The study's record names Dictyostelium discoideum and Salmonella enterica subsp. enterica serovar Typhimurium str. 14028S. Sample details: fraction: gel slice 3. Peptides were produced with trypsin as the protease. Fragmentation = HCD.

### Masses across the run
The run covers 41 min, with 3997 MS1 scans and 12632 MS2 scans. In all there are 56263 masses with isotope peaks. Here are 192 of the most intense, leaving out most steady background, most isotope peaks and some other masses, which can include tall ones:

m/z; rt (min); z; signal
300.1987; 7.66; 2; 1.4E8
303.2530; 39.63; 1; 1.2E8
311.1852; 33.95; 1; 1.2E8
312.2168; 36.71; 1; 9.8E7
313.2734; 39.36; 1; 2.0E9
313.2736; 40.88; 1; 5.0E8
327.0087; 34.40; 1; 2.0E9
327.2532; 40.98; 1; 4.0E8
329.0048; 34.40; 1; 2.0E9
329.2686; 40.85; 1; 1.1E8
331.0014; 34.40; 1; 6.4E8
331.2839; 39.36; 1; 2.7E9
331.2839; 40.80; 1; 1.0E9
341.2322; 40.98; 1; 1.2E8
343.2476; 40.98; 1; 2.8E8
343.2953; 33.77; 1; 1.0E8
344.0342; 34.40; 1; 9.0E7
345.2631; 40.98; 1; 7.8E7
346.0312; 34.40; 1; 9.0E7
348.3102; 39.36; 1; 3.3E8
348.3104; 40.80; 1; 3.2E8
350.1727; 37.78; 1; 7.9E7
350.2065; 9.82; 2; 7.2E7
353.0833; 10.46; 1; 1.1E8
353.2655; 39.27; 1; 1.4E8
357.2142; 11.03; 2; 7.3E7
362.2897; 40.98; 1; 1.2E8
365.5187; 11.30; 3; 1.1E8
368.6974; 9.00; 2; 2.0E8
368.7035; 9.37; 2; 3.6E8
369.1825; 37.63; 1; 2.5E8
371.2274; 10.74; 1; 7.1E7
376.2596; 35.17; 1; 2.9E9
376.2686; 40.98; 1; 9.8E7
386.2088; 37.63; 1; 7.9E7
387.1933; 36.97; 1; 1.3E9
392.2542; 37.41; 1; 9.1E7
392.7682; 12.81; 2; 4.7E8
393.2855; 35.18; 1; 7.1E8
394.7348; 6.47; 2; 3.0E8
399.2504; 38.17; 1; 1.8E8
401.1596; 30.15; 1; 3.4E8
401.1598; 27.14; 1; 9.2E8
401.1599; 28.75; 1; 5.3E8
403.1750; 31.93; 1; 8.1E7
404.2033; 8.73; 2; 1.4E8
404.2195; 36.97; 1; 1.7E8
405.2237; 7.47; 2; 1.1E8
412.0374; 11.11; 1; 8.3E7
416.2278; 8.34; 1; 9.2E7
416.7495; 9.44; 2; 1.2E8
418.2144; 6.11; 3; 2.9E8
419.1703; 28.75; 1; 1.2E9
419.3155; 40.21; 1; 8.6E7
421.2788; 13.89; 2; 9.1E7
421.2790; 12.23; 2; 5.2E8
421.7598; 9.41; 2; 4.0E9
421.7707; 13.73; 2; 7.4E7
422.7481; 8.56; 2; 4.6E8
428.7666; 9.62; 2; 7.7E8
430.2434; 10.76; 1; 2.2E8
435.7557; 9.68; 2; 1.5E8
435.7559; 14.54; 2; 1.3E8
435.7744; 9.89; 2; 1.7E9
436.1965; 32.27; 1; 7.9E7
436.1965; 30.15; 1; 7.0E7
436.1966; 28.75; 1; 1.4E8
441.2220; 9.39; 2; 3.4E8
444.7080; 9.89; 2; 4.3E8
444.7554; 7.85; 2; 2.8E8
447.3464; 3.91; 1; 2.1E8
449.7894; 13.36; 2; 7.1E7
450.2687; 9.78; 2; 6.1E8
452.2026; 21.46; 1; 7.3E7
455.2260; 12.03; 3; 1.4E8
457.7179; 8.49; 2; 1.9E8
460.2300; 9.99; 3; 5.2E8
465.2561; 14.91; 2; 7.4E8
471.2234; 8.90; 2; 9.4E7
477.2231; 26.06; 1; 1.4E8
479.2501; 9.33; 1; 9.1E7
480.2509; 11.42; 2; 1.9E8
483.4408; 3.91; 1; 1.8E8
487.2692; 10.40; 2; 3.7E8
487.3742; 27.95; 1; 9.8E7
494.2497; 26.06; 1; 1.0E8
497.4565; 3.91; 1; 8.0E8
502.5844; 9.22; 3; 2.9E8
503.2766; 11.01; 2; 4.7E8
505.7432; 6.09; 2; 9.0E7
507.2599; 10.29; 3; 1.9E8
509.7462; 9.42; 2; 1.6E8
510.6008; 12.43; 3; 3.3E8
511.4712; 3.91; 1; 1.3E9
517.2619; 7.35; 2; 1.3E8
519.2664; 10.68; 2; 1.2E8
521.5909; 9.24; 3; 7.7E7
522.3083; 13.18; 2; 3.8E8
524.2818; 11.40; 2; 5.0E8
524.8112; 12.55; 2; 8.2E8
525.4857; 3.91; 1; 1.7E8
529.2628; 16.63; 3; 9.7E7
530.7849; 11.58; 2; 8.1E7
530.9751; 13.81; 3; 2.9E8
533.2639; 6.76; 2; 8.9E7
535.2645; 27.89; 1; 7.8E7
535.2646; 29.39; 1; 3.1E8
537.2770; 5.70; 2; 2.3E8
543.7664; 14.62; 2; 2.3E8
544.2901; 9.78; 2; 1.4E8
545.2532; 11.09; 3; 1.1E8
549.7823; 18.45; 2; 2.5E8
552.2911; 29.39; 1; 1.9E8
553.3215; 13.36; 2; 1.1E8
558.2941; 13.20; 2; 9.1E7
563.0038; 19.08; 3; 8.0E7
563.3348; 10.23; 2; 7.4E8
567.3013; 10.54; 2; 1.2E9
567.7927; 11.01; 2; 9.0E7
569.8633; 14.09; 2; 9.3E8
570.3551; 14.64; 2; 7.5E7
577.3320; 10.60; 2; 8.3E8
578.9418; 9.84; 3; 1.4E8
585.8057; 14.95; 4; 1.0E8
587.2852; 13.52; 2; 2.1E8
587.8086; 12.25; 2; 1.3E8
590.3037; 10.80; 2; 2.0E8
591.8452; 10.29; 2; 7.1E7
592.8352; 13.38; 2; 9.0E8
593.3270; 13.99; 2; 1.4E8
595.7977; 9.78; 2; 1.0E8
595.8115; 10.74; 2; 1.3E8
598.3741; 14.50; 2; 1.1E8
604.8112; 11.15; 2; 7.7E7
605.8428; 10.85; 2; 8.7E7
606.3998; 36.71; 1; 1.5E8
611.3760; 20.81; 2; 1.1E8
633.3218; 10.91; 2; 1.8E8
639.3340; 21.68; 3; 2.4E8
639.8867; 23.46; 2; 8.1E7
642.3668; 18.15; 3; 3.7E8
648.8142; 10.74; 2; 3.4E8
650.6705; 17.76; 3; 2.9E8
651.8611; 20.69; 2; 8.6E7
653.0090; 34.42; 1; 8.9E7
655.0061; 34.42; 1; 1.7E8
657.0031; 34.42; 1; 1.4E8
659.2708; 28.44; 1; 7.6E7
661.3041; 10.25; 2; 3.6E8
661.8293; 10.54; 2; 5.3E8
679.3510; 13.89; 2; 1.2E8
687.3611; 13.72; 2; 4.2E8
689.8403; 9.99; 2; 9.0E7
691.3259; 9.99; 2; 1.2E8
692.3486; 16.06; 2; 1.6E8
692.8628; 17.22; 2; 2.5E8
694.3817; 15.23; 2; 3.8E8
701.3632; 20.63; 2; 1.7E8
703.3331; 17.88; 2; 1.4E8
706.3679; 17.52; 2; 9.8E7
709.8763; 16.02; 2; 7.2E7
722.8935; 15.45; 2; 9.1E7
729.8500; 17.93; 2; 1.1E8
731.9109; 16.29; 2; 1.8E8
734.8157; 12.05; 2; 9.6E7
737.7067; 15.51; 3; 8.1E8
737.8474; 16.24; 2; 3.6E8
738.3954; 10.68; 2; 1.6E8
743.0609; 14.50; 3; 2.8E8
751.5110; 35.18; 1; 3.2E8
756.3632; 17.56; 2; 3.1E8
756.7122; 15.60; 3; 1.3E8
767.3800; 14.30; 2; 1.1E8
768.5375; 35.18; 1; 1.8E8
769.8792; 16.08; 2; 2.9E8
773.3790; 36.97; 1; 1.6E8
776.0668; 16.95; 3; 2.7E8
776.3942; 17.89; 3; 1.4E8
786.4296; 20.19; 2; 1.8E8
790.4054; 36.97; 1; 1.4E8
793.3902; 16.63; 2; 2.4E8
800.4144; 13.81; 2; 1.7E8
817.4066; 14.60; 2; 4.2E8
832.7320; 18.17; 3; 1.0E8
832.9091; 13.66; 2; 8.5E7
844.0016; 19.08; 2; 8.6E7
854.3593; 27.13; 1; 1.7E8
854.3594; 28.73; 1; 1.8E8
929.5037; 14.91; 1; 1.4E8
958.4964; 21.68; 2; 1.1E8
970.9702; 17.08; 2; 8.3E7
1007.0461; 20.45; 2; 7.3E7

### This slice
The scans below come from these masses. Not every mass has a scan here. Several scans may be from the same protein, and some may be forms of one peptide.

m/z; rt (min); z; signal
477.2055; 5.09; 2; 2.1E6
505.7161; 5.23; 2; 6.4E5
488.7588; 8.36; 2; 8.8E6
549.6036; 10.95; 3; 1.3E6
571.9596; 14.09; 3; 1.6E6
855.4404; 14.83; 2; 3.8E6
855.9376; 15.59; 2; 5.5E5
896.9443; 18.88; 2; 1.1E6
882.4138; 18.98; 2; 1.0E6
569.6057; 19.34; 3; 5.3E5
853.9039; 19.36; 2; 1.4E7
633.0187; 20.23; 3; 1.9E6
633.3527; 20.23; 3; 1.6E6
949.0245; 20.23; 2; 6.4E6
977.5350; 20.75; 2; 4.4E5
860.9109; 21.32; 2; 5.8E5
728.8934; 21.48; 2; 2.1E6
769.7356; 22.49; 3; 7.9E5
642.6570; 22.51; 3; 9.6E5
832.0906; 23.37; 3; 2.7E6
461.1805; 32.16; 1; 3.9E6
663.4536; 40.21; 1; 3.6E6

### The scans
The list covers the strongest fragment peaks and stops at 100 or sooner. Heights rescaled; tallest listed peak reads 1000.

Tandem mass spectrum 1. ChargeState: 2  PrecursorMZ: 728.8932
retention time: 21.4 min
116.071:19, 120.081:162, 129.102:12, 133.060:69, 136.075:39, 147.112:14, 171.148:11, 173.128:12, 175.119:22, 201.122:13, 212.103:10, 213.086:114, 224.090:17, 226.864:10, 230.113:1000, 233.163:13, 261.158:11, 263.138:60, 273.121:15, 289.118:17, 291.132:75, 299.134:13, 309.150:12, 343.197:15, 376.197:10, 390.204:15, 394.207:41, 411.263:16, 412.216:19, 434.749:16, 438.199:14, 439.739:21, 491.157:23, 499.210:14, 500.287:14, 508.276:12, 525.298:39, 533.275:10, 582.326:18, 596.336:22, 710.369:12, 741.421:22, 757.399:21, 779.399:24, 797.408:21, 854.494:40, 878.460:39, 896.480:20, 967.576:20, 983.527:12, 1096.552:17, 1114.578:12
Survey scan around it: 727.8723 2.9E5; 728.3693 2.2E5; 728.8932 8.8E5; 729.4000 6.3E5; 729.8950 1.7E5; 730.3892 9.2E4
Peak assignments:
  133.06 y1 +N
  230.11 y2 +P
  343.20 y3 +I
  212.10 b2 +NP
  299.13 b3 +S
  412.22 b4 +L
  525.30 b5 +L
  582.33 b6 +G
  710.37 b7 +Q
  797.41 b8 +S
  896.48 b9 +V
  1114.58 b11 +FA
  213.09 y2-NH3
  394.21 b4-H2O
  508.28 b5-NH3
  779.40 b8-H2O
  878.46 b9-H2O
  173.13 int SL-CO
  201.12 int SL
  596.34 int PSLLGQ
  120.08 imm F
ID: NPSLLGQSVFAIPN
Estimated confidence: 99%
Close rivals: nothing close

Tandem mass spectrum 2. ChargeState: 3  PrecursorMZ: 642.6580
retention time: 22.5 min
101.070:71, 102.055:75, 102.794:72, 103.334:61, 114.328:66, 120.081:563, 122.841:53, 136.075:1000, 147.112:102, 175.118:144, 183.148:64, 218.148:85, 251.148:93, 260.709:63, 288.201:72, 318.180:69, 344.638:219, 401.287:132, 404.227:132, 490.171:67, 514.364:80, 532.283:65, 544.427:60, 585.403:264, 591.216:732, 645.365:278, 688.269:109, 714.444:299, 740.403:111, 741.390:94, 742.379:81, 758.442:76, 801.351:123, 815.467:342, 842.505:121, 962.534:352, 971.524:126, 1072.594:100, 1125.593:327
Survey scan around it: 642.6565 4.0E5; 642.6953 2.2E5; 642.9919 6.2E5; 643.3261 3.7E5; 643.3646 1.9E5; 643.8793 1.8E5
Peak assignments:
  147.11 y1 +K
  218.15 y2 +A
  404.23 y3 +W
  532.28 y4 +Q
  645.37 y5 +L
  758.44 y6 +L
  815.47 y7 +G
  962.53 y8 +F
  1125.59 y9 +Y
  591.22 b5
  688.27 b6 +P
  801.35 b7 +L
  318.18 int FGL
  490.17 int C[Carbamidomethyl]TNN
  101.07 imm Q
  120.08 imm F
  136.08 imm Y
ID: TC[Carbamidomethyl]TNNPLYFGLLQWAK
Estimated confidence: 99%
Close rivals: nothing close

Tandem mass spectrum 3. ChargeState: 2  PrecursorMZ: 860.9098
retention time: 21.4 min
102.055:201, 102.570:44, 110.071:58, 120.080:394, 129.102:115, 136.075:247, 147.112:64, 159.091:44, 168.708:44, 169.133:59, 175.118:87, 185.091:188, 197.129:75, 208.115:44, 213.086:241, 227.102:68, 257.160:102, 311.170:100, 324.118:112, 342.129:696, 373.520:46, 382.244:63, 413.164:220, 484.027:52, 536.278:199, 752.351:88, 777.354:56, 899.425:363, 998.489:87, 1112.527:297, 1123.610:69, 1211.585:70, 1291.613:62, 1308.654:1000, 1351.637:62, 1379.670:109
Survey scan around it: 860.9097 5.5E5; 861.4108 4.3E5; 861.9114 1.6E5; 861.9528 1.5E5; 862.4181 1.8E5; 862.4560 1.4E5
Peak assignments:
  175.12 y1 +R
  536.28 y4 +E[Methyl]FA
  752.35 y6 +TD
  899.43 y7 +F
  998.49 y8 +V
  1112.53 y9 +N
  1211.59 y10 +V
  1308.65 y11 +P
  1379.67 y12 +A
  213.09 b2 +DP
  342.13 b3 +E
  413.16 b4 +A
  1291.61 y11-NH3
  324.12 b3-H2O
  185.09 a2
  169.13 int PV-CO
  197.13 int PV
  227.10 int PE
  311.17 int PVN
  102.06 imm E
  120.08 imm F
ID: DPEAPVNVFTDE[Methyl]FAR
Estimated confidence: 85%
Close rivals: nothing close

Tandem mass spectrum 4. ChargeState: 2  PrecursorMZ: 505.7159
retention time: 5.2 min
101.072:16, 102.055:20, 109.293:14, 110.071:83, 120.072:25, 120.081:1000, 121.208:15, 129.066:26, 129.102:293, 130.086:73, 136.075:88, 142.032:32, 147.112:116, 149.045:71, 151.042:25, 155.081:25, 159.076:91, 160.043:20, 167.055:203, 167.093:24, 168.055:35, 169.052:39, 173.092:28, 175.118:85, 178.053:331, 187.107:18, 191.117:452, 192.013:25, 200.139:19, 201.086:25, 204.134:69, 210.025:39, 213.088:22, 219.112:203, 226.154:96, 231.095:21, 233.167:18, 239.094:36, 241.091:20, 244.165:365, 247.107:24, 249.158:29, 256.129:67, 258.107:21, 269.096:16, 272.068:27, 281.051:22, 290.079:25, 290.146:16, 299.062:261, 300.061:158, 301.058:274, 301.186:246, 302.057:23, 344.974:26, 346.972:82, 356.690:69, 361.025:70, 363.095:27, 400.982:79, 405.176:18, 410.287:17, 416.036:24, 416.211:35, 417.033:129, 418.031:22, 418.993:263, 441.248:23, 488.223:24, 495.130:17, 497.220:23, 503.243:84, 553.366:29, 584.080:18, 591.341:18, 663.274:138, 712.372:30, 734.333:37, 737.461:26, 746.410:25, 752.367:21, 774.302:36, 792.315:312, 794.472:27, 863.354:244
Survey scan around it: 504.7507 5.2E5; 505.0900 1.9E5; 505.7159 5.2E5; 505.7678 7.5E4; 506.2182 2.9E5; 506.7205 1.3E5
Peak assignments:
  147.11 y1 +K
  244.17 y2 +P
  416.21 y3 +D[Carbamidomethyl]
  503.24 y4 +S
  663.27 y5 +C[Carbamidomethyl]
  792.32 y6 +E
  863.35 y7 +A
  219.11 b2 +FA
  129.10 y1-H2O
  130.09 y1-NH3
  226.15 y2-H2O
  774.30 y6-H2O
  191.12 a2
  173.09 int AE-CO
  201.09 int AE
  272.07 int EC[Carbamidomethyl]-H2O
  290.08 int EC[Carbamidomethyl]
  102.06 imm E
  120.08 imm F
ID: FAEC[Carbamidomethyl]SD[Carbamidomethyl]PK
Estimated confidence: 75%
Close rivals: nothing close

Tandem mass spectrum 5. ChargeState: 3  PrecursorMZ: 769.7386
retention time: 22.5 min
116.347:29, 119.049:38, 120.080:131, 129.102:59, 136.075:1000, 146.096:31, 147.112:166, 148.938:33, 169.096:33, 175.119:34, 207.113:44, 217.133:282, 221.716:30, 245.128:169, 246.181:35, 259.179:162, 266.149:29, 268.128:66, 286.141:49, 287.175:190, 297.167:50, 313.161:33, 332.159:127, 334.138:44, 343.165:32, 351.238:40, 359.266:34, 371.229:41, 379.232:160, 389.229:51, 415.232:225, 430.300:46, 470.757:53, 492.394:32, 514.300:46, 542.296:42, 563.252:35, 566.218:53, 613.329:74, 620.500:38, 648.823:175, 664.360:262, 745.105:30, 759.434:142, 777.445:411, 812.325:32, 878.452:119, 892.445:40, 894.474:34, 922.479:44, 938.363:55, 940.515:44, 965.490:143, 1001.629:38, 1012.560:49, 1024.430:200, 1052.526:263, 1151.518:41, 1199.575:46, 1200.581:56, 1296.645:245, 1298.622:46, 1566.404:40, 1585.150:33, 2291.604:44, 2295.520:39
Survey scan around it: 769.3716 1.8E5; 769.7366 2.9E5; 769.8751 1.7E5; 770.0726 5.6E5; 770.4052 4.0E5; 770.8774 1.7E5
Peak assignments:
  147.11 y1 +K
  246.18 y2 +V
  359.27 y3 +I
  430.30 y4 +A
  878.45 y8
  965.49 y9 +S
  1052.53 y10 +S
  1199.58 y11 +F
  1296.65 y12 +P
  648.82 y12++
  286.14 b3 +PTS
  664.36 b7
  777.45 b8 +L
  940.52 b9 +Y
  129.10 y1-H2O
  268.13 b3-H2O
  759.43 b8-H2O
  169.10 int PA
  217.13 int PF-CO
  245.13 int PF
  266.15 int PPA
  332.16 int YAP
  334.14 int GEF
  379.23 int IPPA
  542.30 int PPALY
  613.33 int PPALYA
  120.08 imm F
  136.08 imm Y
  1200.58 y11 iso1
ID: PTSIPPALYAPFSSGEFDAIVK
Estimated confidence: 90%
Close rivals: nothing close

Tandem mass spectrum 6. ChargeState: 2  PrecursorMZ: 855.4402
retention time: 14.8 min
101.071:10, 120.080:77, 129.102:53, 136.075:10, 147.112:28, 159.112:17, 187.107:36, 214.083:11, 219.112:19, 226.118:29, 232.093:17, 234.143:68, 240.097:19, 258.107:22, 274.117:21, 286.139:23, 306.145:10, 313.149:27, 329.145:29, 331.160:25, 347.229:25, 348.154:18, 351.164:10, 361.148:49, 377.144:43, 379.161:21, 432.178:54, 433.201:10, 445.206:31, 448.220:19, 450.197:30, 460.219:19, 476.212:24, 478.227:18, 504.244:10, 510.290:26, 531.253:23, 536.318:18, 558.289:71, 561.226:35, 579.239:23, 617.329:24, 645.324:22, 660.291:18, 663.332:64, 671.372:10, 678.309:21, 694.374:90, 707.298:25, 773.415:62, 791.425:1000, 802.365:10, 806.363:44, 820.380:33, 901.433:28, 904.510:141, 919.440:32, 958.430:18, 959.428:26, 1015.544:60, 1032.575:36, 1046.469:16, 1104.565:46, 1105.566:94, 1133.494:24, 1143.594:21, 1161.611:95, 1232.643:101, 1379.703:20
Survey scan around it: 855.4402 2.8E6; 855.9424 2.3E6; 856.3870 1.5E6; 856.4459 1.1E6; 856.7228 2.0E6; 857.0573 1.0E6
Peak assignments:
  147.11 y1 +K
  234.14 y2 +S
  347.23 y3 +L
  510.29 y4 +Y
  694.37 y6 +PS
  791.43 y7 +P
  904.51 y8 +L
  1032.58 y9 +Q
  1161.61 y10 +E
  1232.64 y11 +A
  1379.70 y12 +F
  187.11 b2 +VS
  331.16 b4 +GS
  478.23 b5 +F
  678.31 b7 +AE
  806.36 b8 +Q
  919.44 b9 +L
  129.10 y1-H2O
  773.42 y7-H2O
  1015.54 y9-NH3
  1143.59 y10-H2O
  226.12 b3-H2O
  313.15 b4-H2O
  460.22 b5-H2O
  531.25 b6-H2O
  660.29 b7-H2O
  901.43 b9-H2O
  159.11 a2
  214.08 int SGS-H2O
  219.11 int FA
  232.09 int SGS
  240.10 int EQ-H2O
  258.11 int EQ
  306.15 int SFA
  329.15 int AEQ
  348.15 int FAE
  379.16 int SGSF
  445.21 int PPSY
  476.21 int FAEQ
  558.29 int PPSYL
  645.32 int PPSYLS
  101.07 imm Q
  120.08 imm F
  136.08 imm Y
ID: VSGSFAEQLPPSYLSK
Estimated confidence: 99%
Close rivals: nothing close

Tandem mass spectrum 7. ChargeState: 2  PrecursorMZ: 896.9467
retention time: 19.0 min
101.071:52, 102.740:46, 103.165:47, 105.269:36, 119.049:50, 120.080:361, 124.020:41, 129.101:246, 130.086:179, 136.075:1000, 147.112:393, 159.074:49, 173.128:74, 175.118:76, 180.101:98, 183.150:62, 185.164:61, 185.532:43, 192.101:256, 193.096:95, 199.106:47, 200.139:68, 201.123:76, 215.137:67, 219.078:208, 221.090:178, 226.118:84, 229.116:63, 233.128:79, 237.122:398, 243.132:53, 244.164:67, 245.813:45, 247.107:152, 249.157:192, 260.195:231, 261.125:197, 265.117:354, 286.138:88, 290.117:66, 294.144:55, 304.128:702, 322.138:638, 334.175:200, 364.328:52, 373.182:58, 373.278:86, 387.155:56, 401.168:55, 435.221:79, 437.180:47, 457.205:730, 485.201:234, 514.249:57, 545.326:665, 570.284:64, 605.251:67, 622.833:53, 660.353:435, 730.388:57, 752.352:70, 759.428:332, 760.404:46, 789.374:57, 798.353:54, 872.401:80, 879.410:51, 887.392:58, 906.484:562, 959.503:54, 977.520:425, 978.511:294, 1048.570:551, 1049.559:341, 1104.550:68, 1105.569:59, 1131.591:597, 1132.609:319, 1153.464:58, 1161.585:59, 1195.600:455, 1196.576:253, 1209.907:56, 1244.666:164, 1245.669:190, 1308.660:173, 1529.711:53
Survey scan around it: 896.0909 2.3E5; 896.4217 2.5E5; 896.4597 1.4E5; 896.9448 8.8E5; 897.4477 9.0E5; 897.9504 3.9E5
Peak assignments:
  147.11 y1 +K
  260.20 y2 +I
  373.28 y3 +I
  545.33 y5 +GD
  660.35 y6 +D
  759.43 y7 +V
  906.48 y8 +F
  977.52 y9 +A
  1048.57 y10 +A
  1195.60 y11 +M[Oxidation]
  265.12 b2 +YT
  322.14 b3 +G
  485.20 b4 +Y
  887.39 b8
  129.10 y1-H2O
  130.09 y1-NH3
  247.11 b2-H2O
  304.13 b3-H2O
  752.35 b7-CH4SO
  798.35 b7-H2O
  237.12 a2
  294.14 a3
  457.21 a4
  159.07 int TG
  193.10 int GY-CO
  201.12 int DI-CO
  219.08 int M[Oxidation]A
  221.09 int GY
  229.12 int DI
  261.13 int IM[Oxidation]
  286.14 int GDI
  290.12 int M[Oxidation]AA
  334.18 int GYI
  401.17 int DGDI
  435.22 int TGYI
  437.18 int M[Oxidation]AAF
  120.08 imm F
  136.08 imm Y
ID: YTGYIM[Oxidation]AAFVDGDIIK
Estimated confidence: 99%
Close rivals: nothing close

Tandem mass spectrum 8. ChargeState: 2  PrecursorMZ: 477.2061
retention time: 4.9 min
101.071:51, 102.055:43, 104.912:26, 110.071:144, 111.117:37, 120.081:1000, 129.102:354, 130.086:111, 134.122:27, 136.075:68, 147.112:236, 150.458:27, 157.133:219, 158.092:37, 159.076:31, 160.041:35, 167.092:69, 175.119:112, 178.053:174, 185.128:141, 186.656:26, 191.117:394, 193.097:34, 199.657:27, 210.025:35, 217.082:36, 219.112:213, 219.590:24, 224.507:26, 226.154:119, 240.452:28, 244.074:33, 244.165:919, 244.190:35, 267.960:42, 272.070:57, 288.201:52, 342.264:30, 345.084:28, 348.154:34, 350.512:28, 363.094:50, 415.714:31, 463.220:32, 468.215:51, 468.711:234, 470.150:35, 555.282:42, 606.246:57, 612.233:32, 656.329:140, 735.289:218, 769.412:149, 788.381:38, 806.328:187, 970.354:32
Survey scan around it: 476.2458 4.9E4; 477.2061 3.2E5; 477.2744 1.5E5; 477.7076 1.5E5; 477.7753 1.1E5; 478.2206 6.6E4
Peak assignments:
  147.11 y1 +K
  244.17 y2 +P
  606.25 y5 +C[Carbamidomethyl]SD
  735.29 y6 +E
  806.33 y7 +A
  219.11 b2 +FA
  348.15 b3 +E
  129.10 y1-H2O
  130.09 y1-NH3
  226.15 y2-H2O
  191.12 a2
  345.08 int C[Carbamidomethyl]SD-H2O
  363.09 int C[Carbamidomethyl]SD
  102.06 imm E
  120.08 imm F
ID: FAEC[Carbamidomethyl]SDPK
Estimated confidence: 99%
Close rivals: nothing close

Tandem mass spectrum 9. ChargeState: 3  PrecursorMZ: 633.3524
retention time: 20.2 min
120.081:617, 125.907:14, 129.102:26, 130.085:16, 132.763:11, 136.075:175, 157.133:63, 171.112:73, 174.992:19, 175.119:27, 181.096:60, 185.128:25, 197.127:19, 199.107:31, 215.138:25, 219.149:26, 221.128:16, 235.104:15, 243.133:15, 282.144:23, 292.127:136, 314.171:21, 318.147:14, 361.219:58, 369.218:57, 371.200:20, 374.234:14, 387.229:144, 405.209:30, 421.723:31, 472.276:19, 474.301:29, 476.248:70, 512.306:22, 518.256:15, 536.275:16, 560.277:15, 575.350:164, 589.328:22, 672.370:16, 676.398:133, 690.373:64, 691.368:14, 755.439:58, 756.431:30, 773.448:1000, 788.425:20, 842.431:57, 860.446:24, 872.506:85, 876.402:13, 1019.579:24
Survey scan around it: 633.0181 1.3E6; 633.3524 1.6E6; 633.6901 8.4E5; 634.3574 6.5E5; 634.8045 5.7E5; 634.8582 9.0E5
Peak assignments:
  175.12 y1 +R
  361.22 y3 +VS
  474.30 y4 +L
  575.35 y5 +T
  676.40 y6 +T
  773.45 y7 +P
  387.23 y7++
  872.51 y8 +V
  1019.58 y9 +F
  292.13 b2 +YQ
  405.21 b3 +L
  476.25 b4 +A
  589.33 b5 +L
  690.37 b6 +T
  755.44 y7-H2O
  756.43 y7-NH3
  672.37 b6-H2O
  860.45 b8-H2O
  157.13 int LA-CO
  171.11 int PT-CO
  181.10 int PT-H2O
  185.13 int LA
  197.13 int VP
  199.11 int PT
  215.14 int LT
  512.31 int PTTLV
  120.08 imm F
  136.08 imm Y
ID: YQLALTSTFVPTTLVSR via the M+1 peak
Estimated confidence: 99%
Close rivals: nothing close

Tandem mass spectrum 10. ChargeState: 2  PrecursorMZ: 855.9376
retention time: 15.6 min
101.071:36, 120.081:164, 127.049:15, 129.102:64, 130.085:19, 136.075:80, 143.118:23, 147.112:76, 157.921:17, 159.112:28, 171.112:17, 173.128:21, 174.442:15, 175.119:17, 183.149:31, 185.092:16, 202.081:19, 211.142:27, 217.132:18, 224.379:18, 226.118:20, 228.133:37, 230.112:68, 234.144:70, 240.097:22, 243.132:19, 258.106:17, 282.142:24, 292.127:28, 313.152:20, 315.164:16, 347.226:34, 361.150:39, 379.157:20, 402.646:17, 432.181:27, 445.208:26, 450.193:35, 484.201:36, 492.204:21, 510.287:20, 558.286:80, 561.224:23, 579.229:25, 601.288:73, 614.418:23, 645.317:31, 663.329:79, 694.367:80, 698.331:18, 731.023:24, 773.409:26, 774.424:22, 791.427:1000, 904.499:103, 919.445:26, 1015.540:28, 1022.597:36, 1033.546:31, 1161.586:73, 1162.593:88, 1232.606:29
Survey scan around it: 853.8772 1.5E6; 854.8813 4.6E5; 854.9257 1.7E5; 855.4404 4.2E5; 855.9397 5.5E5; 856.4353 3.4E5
Peak assignments:
  147.11 y1 +K
  234.14 y2 +S
  347.23 y3 +L
  510.29 y4 +Y
  694.37 y6 +PS
  791.43 y7 +P
  904.50 y8 +L
  1161.59 y10 +EQ
  919.45 b9
  129.10 y1-H2O
  130.09 y1-NH3
  773.41 y7-H2O
  1015.54 y9-NH3
  226.12 b3-H2O
  313.15 b4-H2O
  159.11 a2
  183.15 int LP-CO
  185.09 int PS
  211.14 int LP
  230.11 int EQ-CO
  240.10 int EQ-H2O
  258.11 int EQ
  282.14 int PPS
  292.13 int GSF
  379.16 int SGSF
  445.21 int PPSY
  558.29 int PPSYL
  645.32 int PPSYLS
  101.07 imm Q
  120.08 imm F
  136.08 imm Y
  1162.59 y10 iso1
ID: VSGSFAEQLPPSYLSK via the M+1 peak
Estimated confidence: 65%
Close rivals: VSGSFAEQ[Deamidated]LPPSYLSK (confidence 20%)
The 1 Da shift has two readings: isotope or deamidation.

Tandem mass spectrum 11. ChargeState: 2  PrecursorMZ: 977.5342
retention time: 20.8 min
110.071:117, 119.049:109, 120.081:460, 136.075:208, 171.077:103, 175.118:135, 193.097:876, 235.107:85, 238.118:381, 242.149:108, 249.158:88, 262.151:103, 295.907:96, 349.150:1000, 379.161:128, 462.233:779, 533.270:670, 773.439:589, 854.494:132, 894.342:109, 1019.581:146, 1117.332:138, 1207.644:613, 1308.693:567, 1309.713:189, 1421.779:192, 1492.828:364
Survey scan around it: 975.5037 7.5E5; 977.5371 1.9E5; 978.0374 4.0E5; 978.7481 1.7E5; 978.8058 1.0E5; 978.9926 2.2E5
Peak assignments:
  175.12 y1 +R
  262.15 y2 +S
  773.44 y7
  1019.58 y9 +FV
  1207.64 y11 +ST
  1308.69 y12 +T
  1421.78 y13 +L
  1492.83 y14 +A
  349.15 b2 +[Carbamidomethyl]-YQ
  462.23 b3 +L
  533.27 b4 +A
  854.49 y8-H2O
  193.10 a1
  242.15 int QL
  120.08 imm F
  136.08 imm Y
ID: [Carbamidomethyl]-YQLALTSTFVPTTLVSR
Estimated confidence: 75%
Close rivals: nothing close

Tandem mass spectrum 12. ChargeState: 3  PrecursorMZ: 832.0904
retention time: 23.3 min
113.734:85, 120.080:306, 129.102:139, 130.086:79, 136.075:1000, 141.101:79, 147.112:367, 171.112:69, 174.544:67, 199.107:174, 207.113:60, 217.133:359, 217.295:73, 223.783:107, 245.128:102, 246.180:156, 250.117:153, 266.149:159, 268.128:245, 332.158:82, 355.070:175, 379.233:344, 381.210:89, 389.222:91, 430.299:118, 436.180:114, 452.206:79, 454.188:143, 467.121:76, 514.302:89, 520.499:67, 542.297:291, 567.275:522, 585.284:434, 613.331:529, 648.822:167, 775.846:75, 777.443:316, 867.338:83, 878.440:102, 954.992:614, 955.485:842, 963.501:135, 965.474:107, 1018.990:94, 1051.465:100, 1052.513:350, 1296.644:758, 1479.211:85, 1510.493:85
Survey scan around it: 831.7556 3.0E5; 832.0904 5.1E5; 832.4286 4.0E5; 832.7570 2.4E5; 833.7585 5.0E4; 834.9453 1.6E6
Peak assignments:
  147.11 y1 +K
  246.18 y2 +V
  430.30 y4 +AI
  1052.51 y10
  1296.64 y12 +PF
  648.82 y12++
  954.99 y18++
  585.28 b6
  963.50 b10
  129.10 y1-H2O
  130.09 y1-NH3
  454.19 b5-H2O
  567.28 b6-H2O
  171.11 int PT-CO
  199.11 int PT
  217.13 int PF-CO
  245.13 int PF
  266.15 int PPA
  332.16 int YAP
  379.23 int IPPA
  542.30 int PPALY
  613.33 int PPALYA
  120.08 imm F
  136.08 imm Y
  955.49 y18++ iso1
ID: ADPTSIPPALYAPFSSGEFDAIVK via the M+1 peak
Estimated confidence: 90%
Close rivals: nothing close

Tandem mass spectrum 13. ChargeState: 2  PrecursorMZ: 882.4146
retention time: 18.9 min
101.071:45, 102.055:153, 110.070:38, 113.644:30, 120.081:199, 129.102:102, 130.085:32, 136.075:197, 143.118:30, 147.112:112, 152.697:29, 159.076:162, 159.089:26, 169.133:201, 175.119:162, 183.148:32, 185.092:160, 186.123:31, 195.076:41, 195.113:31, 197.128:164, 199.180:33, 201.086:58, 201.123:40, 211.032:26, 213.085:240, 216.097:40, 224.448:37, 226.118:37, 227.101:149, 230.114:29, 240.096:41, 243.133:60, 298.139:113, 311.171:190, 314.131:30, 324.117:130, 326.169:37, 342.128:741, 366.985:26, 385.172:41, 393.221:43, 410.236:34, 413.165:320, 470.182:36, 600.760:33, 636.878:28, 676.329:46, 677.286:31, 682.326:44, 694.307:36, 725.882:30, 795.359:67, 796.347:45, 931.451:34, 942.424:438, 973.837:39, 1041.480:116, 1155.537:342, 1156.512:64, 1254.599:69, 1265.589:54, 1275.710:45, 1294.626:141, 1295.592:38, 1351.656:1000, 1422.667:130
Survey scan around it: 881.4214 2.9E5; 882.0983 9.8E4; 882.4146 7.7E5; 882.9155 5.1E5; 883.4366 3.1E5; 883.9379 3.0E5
Peak assignments:
  175.12 y1 +R
  393.22 y3 +FA
  694.31 y5 +D[Carbamidomethyl]E
  795.36 y6 +T
  942.42 y7 +F
  1041.48 y8 +V
  1155.54 y9 +N
  1254.60 y10 +V
  1351.66 y11 +P
  676.33 y11++
  213.09 b2 +DP
  342.13 b3 +E
  413.17 b4 +A
  677.29 y5-NH3
  195.08 b2-H2O
  324.12 b3-H2O
  185.09 a2
  314.13 a3
  385.17 a4
  169.13 int PV-CO
  197.13 int PV
  201.09 int EA
  227.10 int PE
  298.14 int PEA
  311.17 int PVN
  410.24 int PVNV
  102.06 imm E
  120.08 imm F
ID: DPEAPVNVFTD[Carbamidomethyl]EFAR
Estimated confidence: 40%
Close rivals: DPEAPVNVFTDE[Carbamidomethyl]FAR (confidence 35%)
Localization is not certain.

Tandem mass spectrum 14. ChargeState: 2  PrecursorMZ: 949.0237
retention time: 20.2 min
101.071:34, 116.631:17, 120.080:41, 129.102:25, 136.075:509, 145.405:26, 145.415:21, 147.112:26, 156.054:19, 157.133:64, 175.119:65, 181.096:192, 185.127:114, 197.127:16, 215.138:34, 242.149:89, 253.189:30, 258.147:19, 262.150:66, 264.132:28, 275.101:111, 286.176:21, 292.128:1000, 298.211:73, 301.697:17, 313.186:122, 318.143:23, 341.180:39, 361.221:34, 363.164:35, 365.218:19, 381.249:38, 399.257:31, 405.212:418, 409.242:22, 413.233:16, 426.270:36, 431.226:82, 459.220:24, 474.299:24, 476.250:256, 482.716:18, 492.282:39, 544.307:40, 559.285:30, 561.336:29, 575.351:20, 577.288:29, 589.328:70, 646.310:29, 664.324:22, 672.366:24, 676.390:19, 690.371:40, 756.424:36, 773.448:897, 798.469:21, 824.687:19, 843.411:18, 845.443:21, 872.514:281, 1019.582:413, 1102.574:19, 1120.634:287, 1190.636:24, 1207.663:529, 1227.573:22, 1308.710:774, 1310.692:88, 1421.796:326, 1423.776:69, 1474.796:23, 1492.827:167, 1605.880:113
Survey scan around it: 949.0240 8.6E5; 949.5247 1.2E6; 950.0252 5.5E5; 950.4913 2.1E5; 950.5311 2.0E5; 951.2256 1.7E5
Peak assignments:
  175.12 y1 +R
  262.15 y2 +S
  361.22 y3 +V
  474.30 y4 +L
  575.35 y5 +T
  676.39 y6 +T
  773.45 y7 +P
  872.51 y8 +V
  1019.58 y9 +F
  1120.63 y10 +T
  1207.66 y11 +S
  1308.71 y12 +T
  1421.80 y13 +L
  1492.83 y14 +A
  292.13 b2 +YQ
  405.21 b3 +L
  476.25 b4 +A
  589.33 b5 +L
  690.37 b6 +T
  756.42 y7-NH3
  1190.64 y11-NH3
  275.10 b2-NH3
  459.22 b4-NH3
  672.37 b6-H2O
  264.13 a2
  561.34 a5
  157.13 int LA-CO
  185.13 int LA
  197.13 int VP
  215.14 int LT
  242.15 int QL
  286.18 int ALT
  298.21 int LAL
  313.19 int QLA
  399.26 int LALT
  426.27 int QLAL
  101.07 imm Q
  120.08 imm F
  136.08 imm Y
ID: YQLALTSTFVPTTLVSR
Estimated confidence: 99%
Close rivals: nothing close

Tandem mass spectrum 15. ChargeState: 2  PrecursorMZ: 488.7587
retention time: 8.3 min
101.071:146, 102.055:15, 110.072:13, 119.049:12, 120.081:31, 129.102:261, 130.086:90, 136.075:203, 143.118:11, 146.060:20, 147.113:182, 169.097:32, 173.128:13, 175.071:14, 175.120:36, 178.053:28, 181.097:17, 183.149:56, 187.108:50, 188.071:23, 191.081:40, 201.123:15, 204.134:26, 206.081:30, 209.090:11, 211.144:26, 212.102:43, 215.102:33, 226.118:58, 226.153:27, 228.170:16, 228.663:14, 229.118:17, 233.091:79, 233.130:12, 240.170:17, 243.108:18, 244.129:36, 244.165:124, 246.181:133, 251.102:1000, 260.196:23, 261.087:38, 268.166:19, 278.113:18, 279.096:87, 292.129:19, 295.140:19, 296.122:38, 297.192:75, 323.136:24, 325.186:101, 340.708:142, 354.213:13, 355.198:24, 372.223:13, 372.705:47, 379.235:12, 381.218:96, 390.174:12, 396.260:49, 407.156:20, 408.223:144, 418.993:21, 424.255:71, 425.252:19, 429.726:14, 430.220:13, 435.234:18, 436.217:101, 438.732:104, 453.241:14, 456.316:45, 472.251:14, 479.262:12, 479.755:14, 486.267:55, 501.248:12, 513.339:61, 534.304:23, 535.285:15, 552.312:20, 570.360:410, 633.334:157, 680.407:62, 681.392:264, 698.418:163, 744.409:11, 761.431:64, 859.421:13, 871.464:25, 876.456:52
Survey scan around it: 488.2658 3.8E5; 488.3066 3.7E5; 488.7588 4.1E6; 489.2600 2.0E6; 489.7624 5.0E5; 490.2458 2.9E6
Peak assignments:
  147.11 y1 +K
  246.18 y2 +V
  456.32 y4 +PI
  228.66 y4++
  513.34 y5 +G
  570.36 y6 +G
  698.42 y7 +Q
  279.10 b2 +DY
  407.16 b3 +Q
  129.10 y1-H2O
  130.09 y1-NH3
  228.17 y2-H2O
  681.39 y7-NH3
  261.09 b2-H2O
  251.10 a2
  479.76 precursor-H2O++
  183.15 int PI-CO
  211.14 int PI
  212.10 int GGP
  243.11 int QGG
  268.17 int GPI
  292.13 int YQ
  325.19 int GGPI
  101.07 imm Q
  136.08 imm Y
ID: DYQGGPIVK
Estimated confidence: 99%
Close rivals: nothing close

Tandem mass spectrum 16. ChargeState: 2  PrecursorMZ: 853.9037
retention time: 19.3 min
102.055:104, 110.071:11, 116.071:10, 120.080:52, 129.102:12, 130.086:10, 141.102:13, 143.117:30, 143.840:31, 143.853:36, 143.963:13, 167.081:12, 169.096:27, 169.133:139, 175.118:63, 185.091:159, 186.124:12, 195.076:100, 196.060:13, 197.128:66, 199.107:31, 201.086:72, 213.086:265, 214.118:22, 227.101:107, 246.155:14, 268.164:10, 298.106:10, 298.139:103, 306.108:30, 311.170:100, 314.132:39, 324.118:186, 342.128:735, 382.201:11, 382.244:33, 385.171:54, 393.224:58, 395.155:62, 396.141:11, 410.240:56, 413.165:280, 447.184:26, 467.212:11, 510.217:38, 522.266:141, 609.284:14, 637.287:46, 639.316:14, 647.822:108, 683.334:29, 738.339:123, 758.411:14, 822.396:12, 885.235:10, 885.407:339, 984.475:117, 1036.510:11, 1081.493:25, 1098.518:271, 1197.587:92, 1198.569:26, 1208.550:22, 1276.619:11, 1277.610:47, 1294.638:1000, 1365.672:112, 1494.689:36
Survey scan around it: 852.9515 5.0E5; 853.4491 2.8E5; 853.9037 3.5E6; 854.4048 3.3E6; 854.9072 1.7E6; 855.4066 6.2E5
Against scan 3, the neutral mass is about 14.01 Da lighter. Recurring here: scan 3's b2, b3, b4 and y1. Moved by the same mass: scan 3's y4 to 522.27, y6 to 738.34, y7 to 885.41, y8 to 984.48, y9 to 1098.52.
Peak assignments:
  175.12 y1 +R
  246.16 y2 +A
  393.22 y3 +F
  522.27 y4 +E
  637.29 y5 +D
  738.34 y6 +T
  885.41 y7 +F
  984.48 y8 +V
  1098.52 y9 +N
  1197.59 y10 +V
  1294.64 y11 +P
  647.82 y11++
  1365.67 y12 +A
  683.33 y12++
  213.09 b2 +DP
  342.13 b3 +E
  413.17 b4 +A
  510.22 b5 +P
  609.28 b6 +V
  822.40 b8 +NV
  1081.49 y9-NH3
  1276.62 y11-H2O
  1277.61 y11-NH3
  639.32 y11-NH3++
  195.08 b2-H2O
  324.12 b3-H2O
  395.16 b4-H2O
  185.09 a2
  314.13 a3
  385.17 a4
  141.10 int AP-CO
  169.10 int AP
  169.13 int PV-CO
  186.12 int VN-CO
  197.13 int PV
  199.11 int PE-CO
  201.09 int EA
  214.12 int VN
  227.10 int PE
  268.16 int APV
  298.14 int PEA
  311.17 int PVN
  410.24 int PVNV
  102.06 imm E
  120.08 imm F
ID: DPEAPVNVFTDEFAR
Estimated confidence: 99%
Close rivals: nothing close

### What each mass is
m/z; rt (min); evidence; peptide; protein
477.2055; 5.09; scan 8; FAEC[Carbamidomethyl]SDPK; lmpB
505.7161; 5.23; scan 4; FAEC[Carbamidomethyl]SD[Carbamidomethyl]PK (uncertain); lmpB, if the peptide is right
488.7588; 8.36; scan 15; DYQGGPIVK; lmpB
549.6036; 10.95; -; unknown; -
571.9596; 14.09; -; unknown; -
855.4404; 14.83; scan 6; VSGSFAEQLPPSYLSK; lmpB
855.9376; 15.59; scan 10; VSGSFAEQLPPSYLSK via the M+1 peak (uncertain); lmpB
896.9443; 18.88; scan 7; YTGYIM[Oxidation]AAFVDGDIIK; lmpB
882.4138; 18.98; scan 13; DPEAPVNVFTD[Carbamidomethyl]EFAR (only a guess); lmpB, if the peptide is right
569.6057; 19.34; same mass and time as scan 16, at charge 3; DPEAPVNVFTDEFAR; lmpB
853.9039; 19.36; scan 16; DPEAPVNVFTDEFAR; lmpB
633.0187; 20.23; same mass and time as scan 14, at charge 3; YQLALTSTFVPTTLVSR; lmpB
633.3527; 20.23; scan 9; YQLALTSTFVPTTLVSR via the M+1 peak; lmpB
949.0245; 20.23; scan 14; YQLALTSTFVPTTLVSR; lmpB
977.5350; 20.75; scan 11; [Carbamidomethyl]-YQLALTSTFVPTTLVSR (uncertain); lmpB, if the peptide is right
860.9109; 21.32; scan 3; DPEAPVNVFTDE[Methyl]FAR; lmpB
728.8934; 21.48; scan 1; NPSLLGQSVFAIPN; lmpB
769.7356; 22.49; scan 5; PTSIPPALYAPFSSGEFDAIVK; lmpB
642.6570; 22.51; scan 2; TC[Carbamidomethyl]TNNPLYFGLLQWAK; lmpB
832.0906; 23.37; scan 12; ADPTSIPPALYAPFSSGEFDAIVK via the M+1 peak; lmpB
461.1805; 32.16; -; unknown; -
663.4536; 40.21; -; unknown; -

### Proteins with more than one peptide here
- Scans 1, 2, 3, 5, 6, 7, 8, 9, 10, 12, 14, 15 and 16: 10 peptides of Lysosome membrane protein 2-B (lmpB, Q9BKJ9). These scans cover residues 297-351, 403-442, 448-456 and 535-565 of its 755 residues. Scans 4, 11 and 13 may belong here too.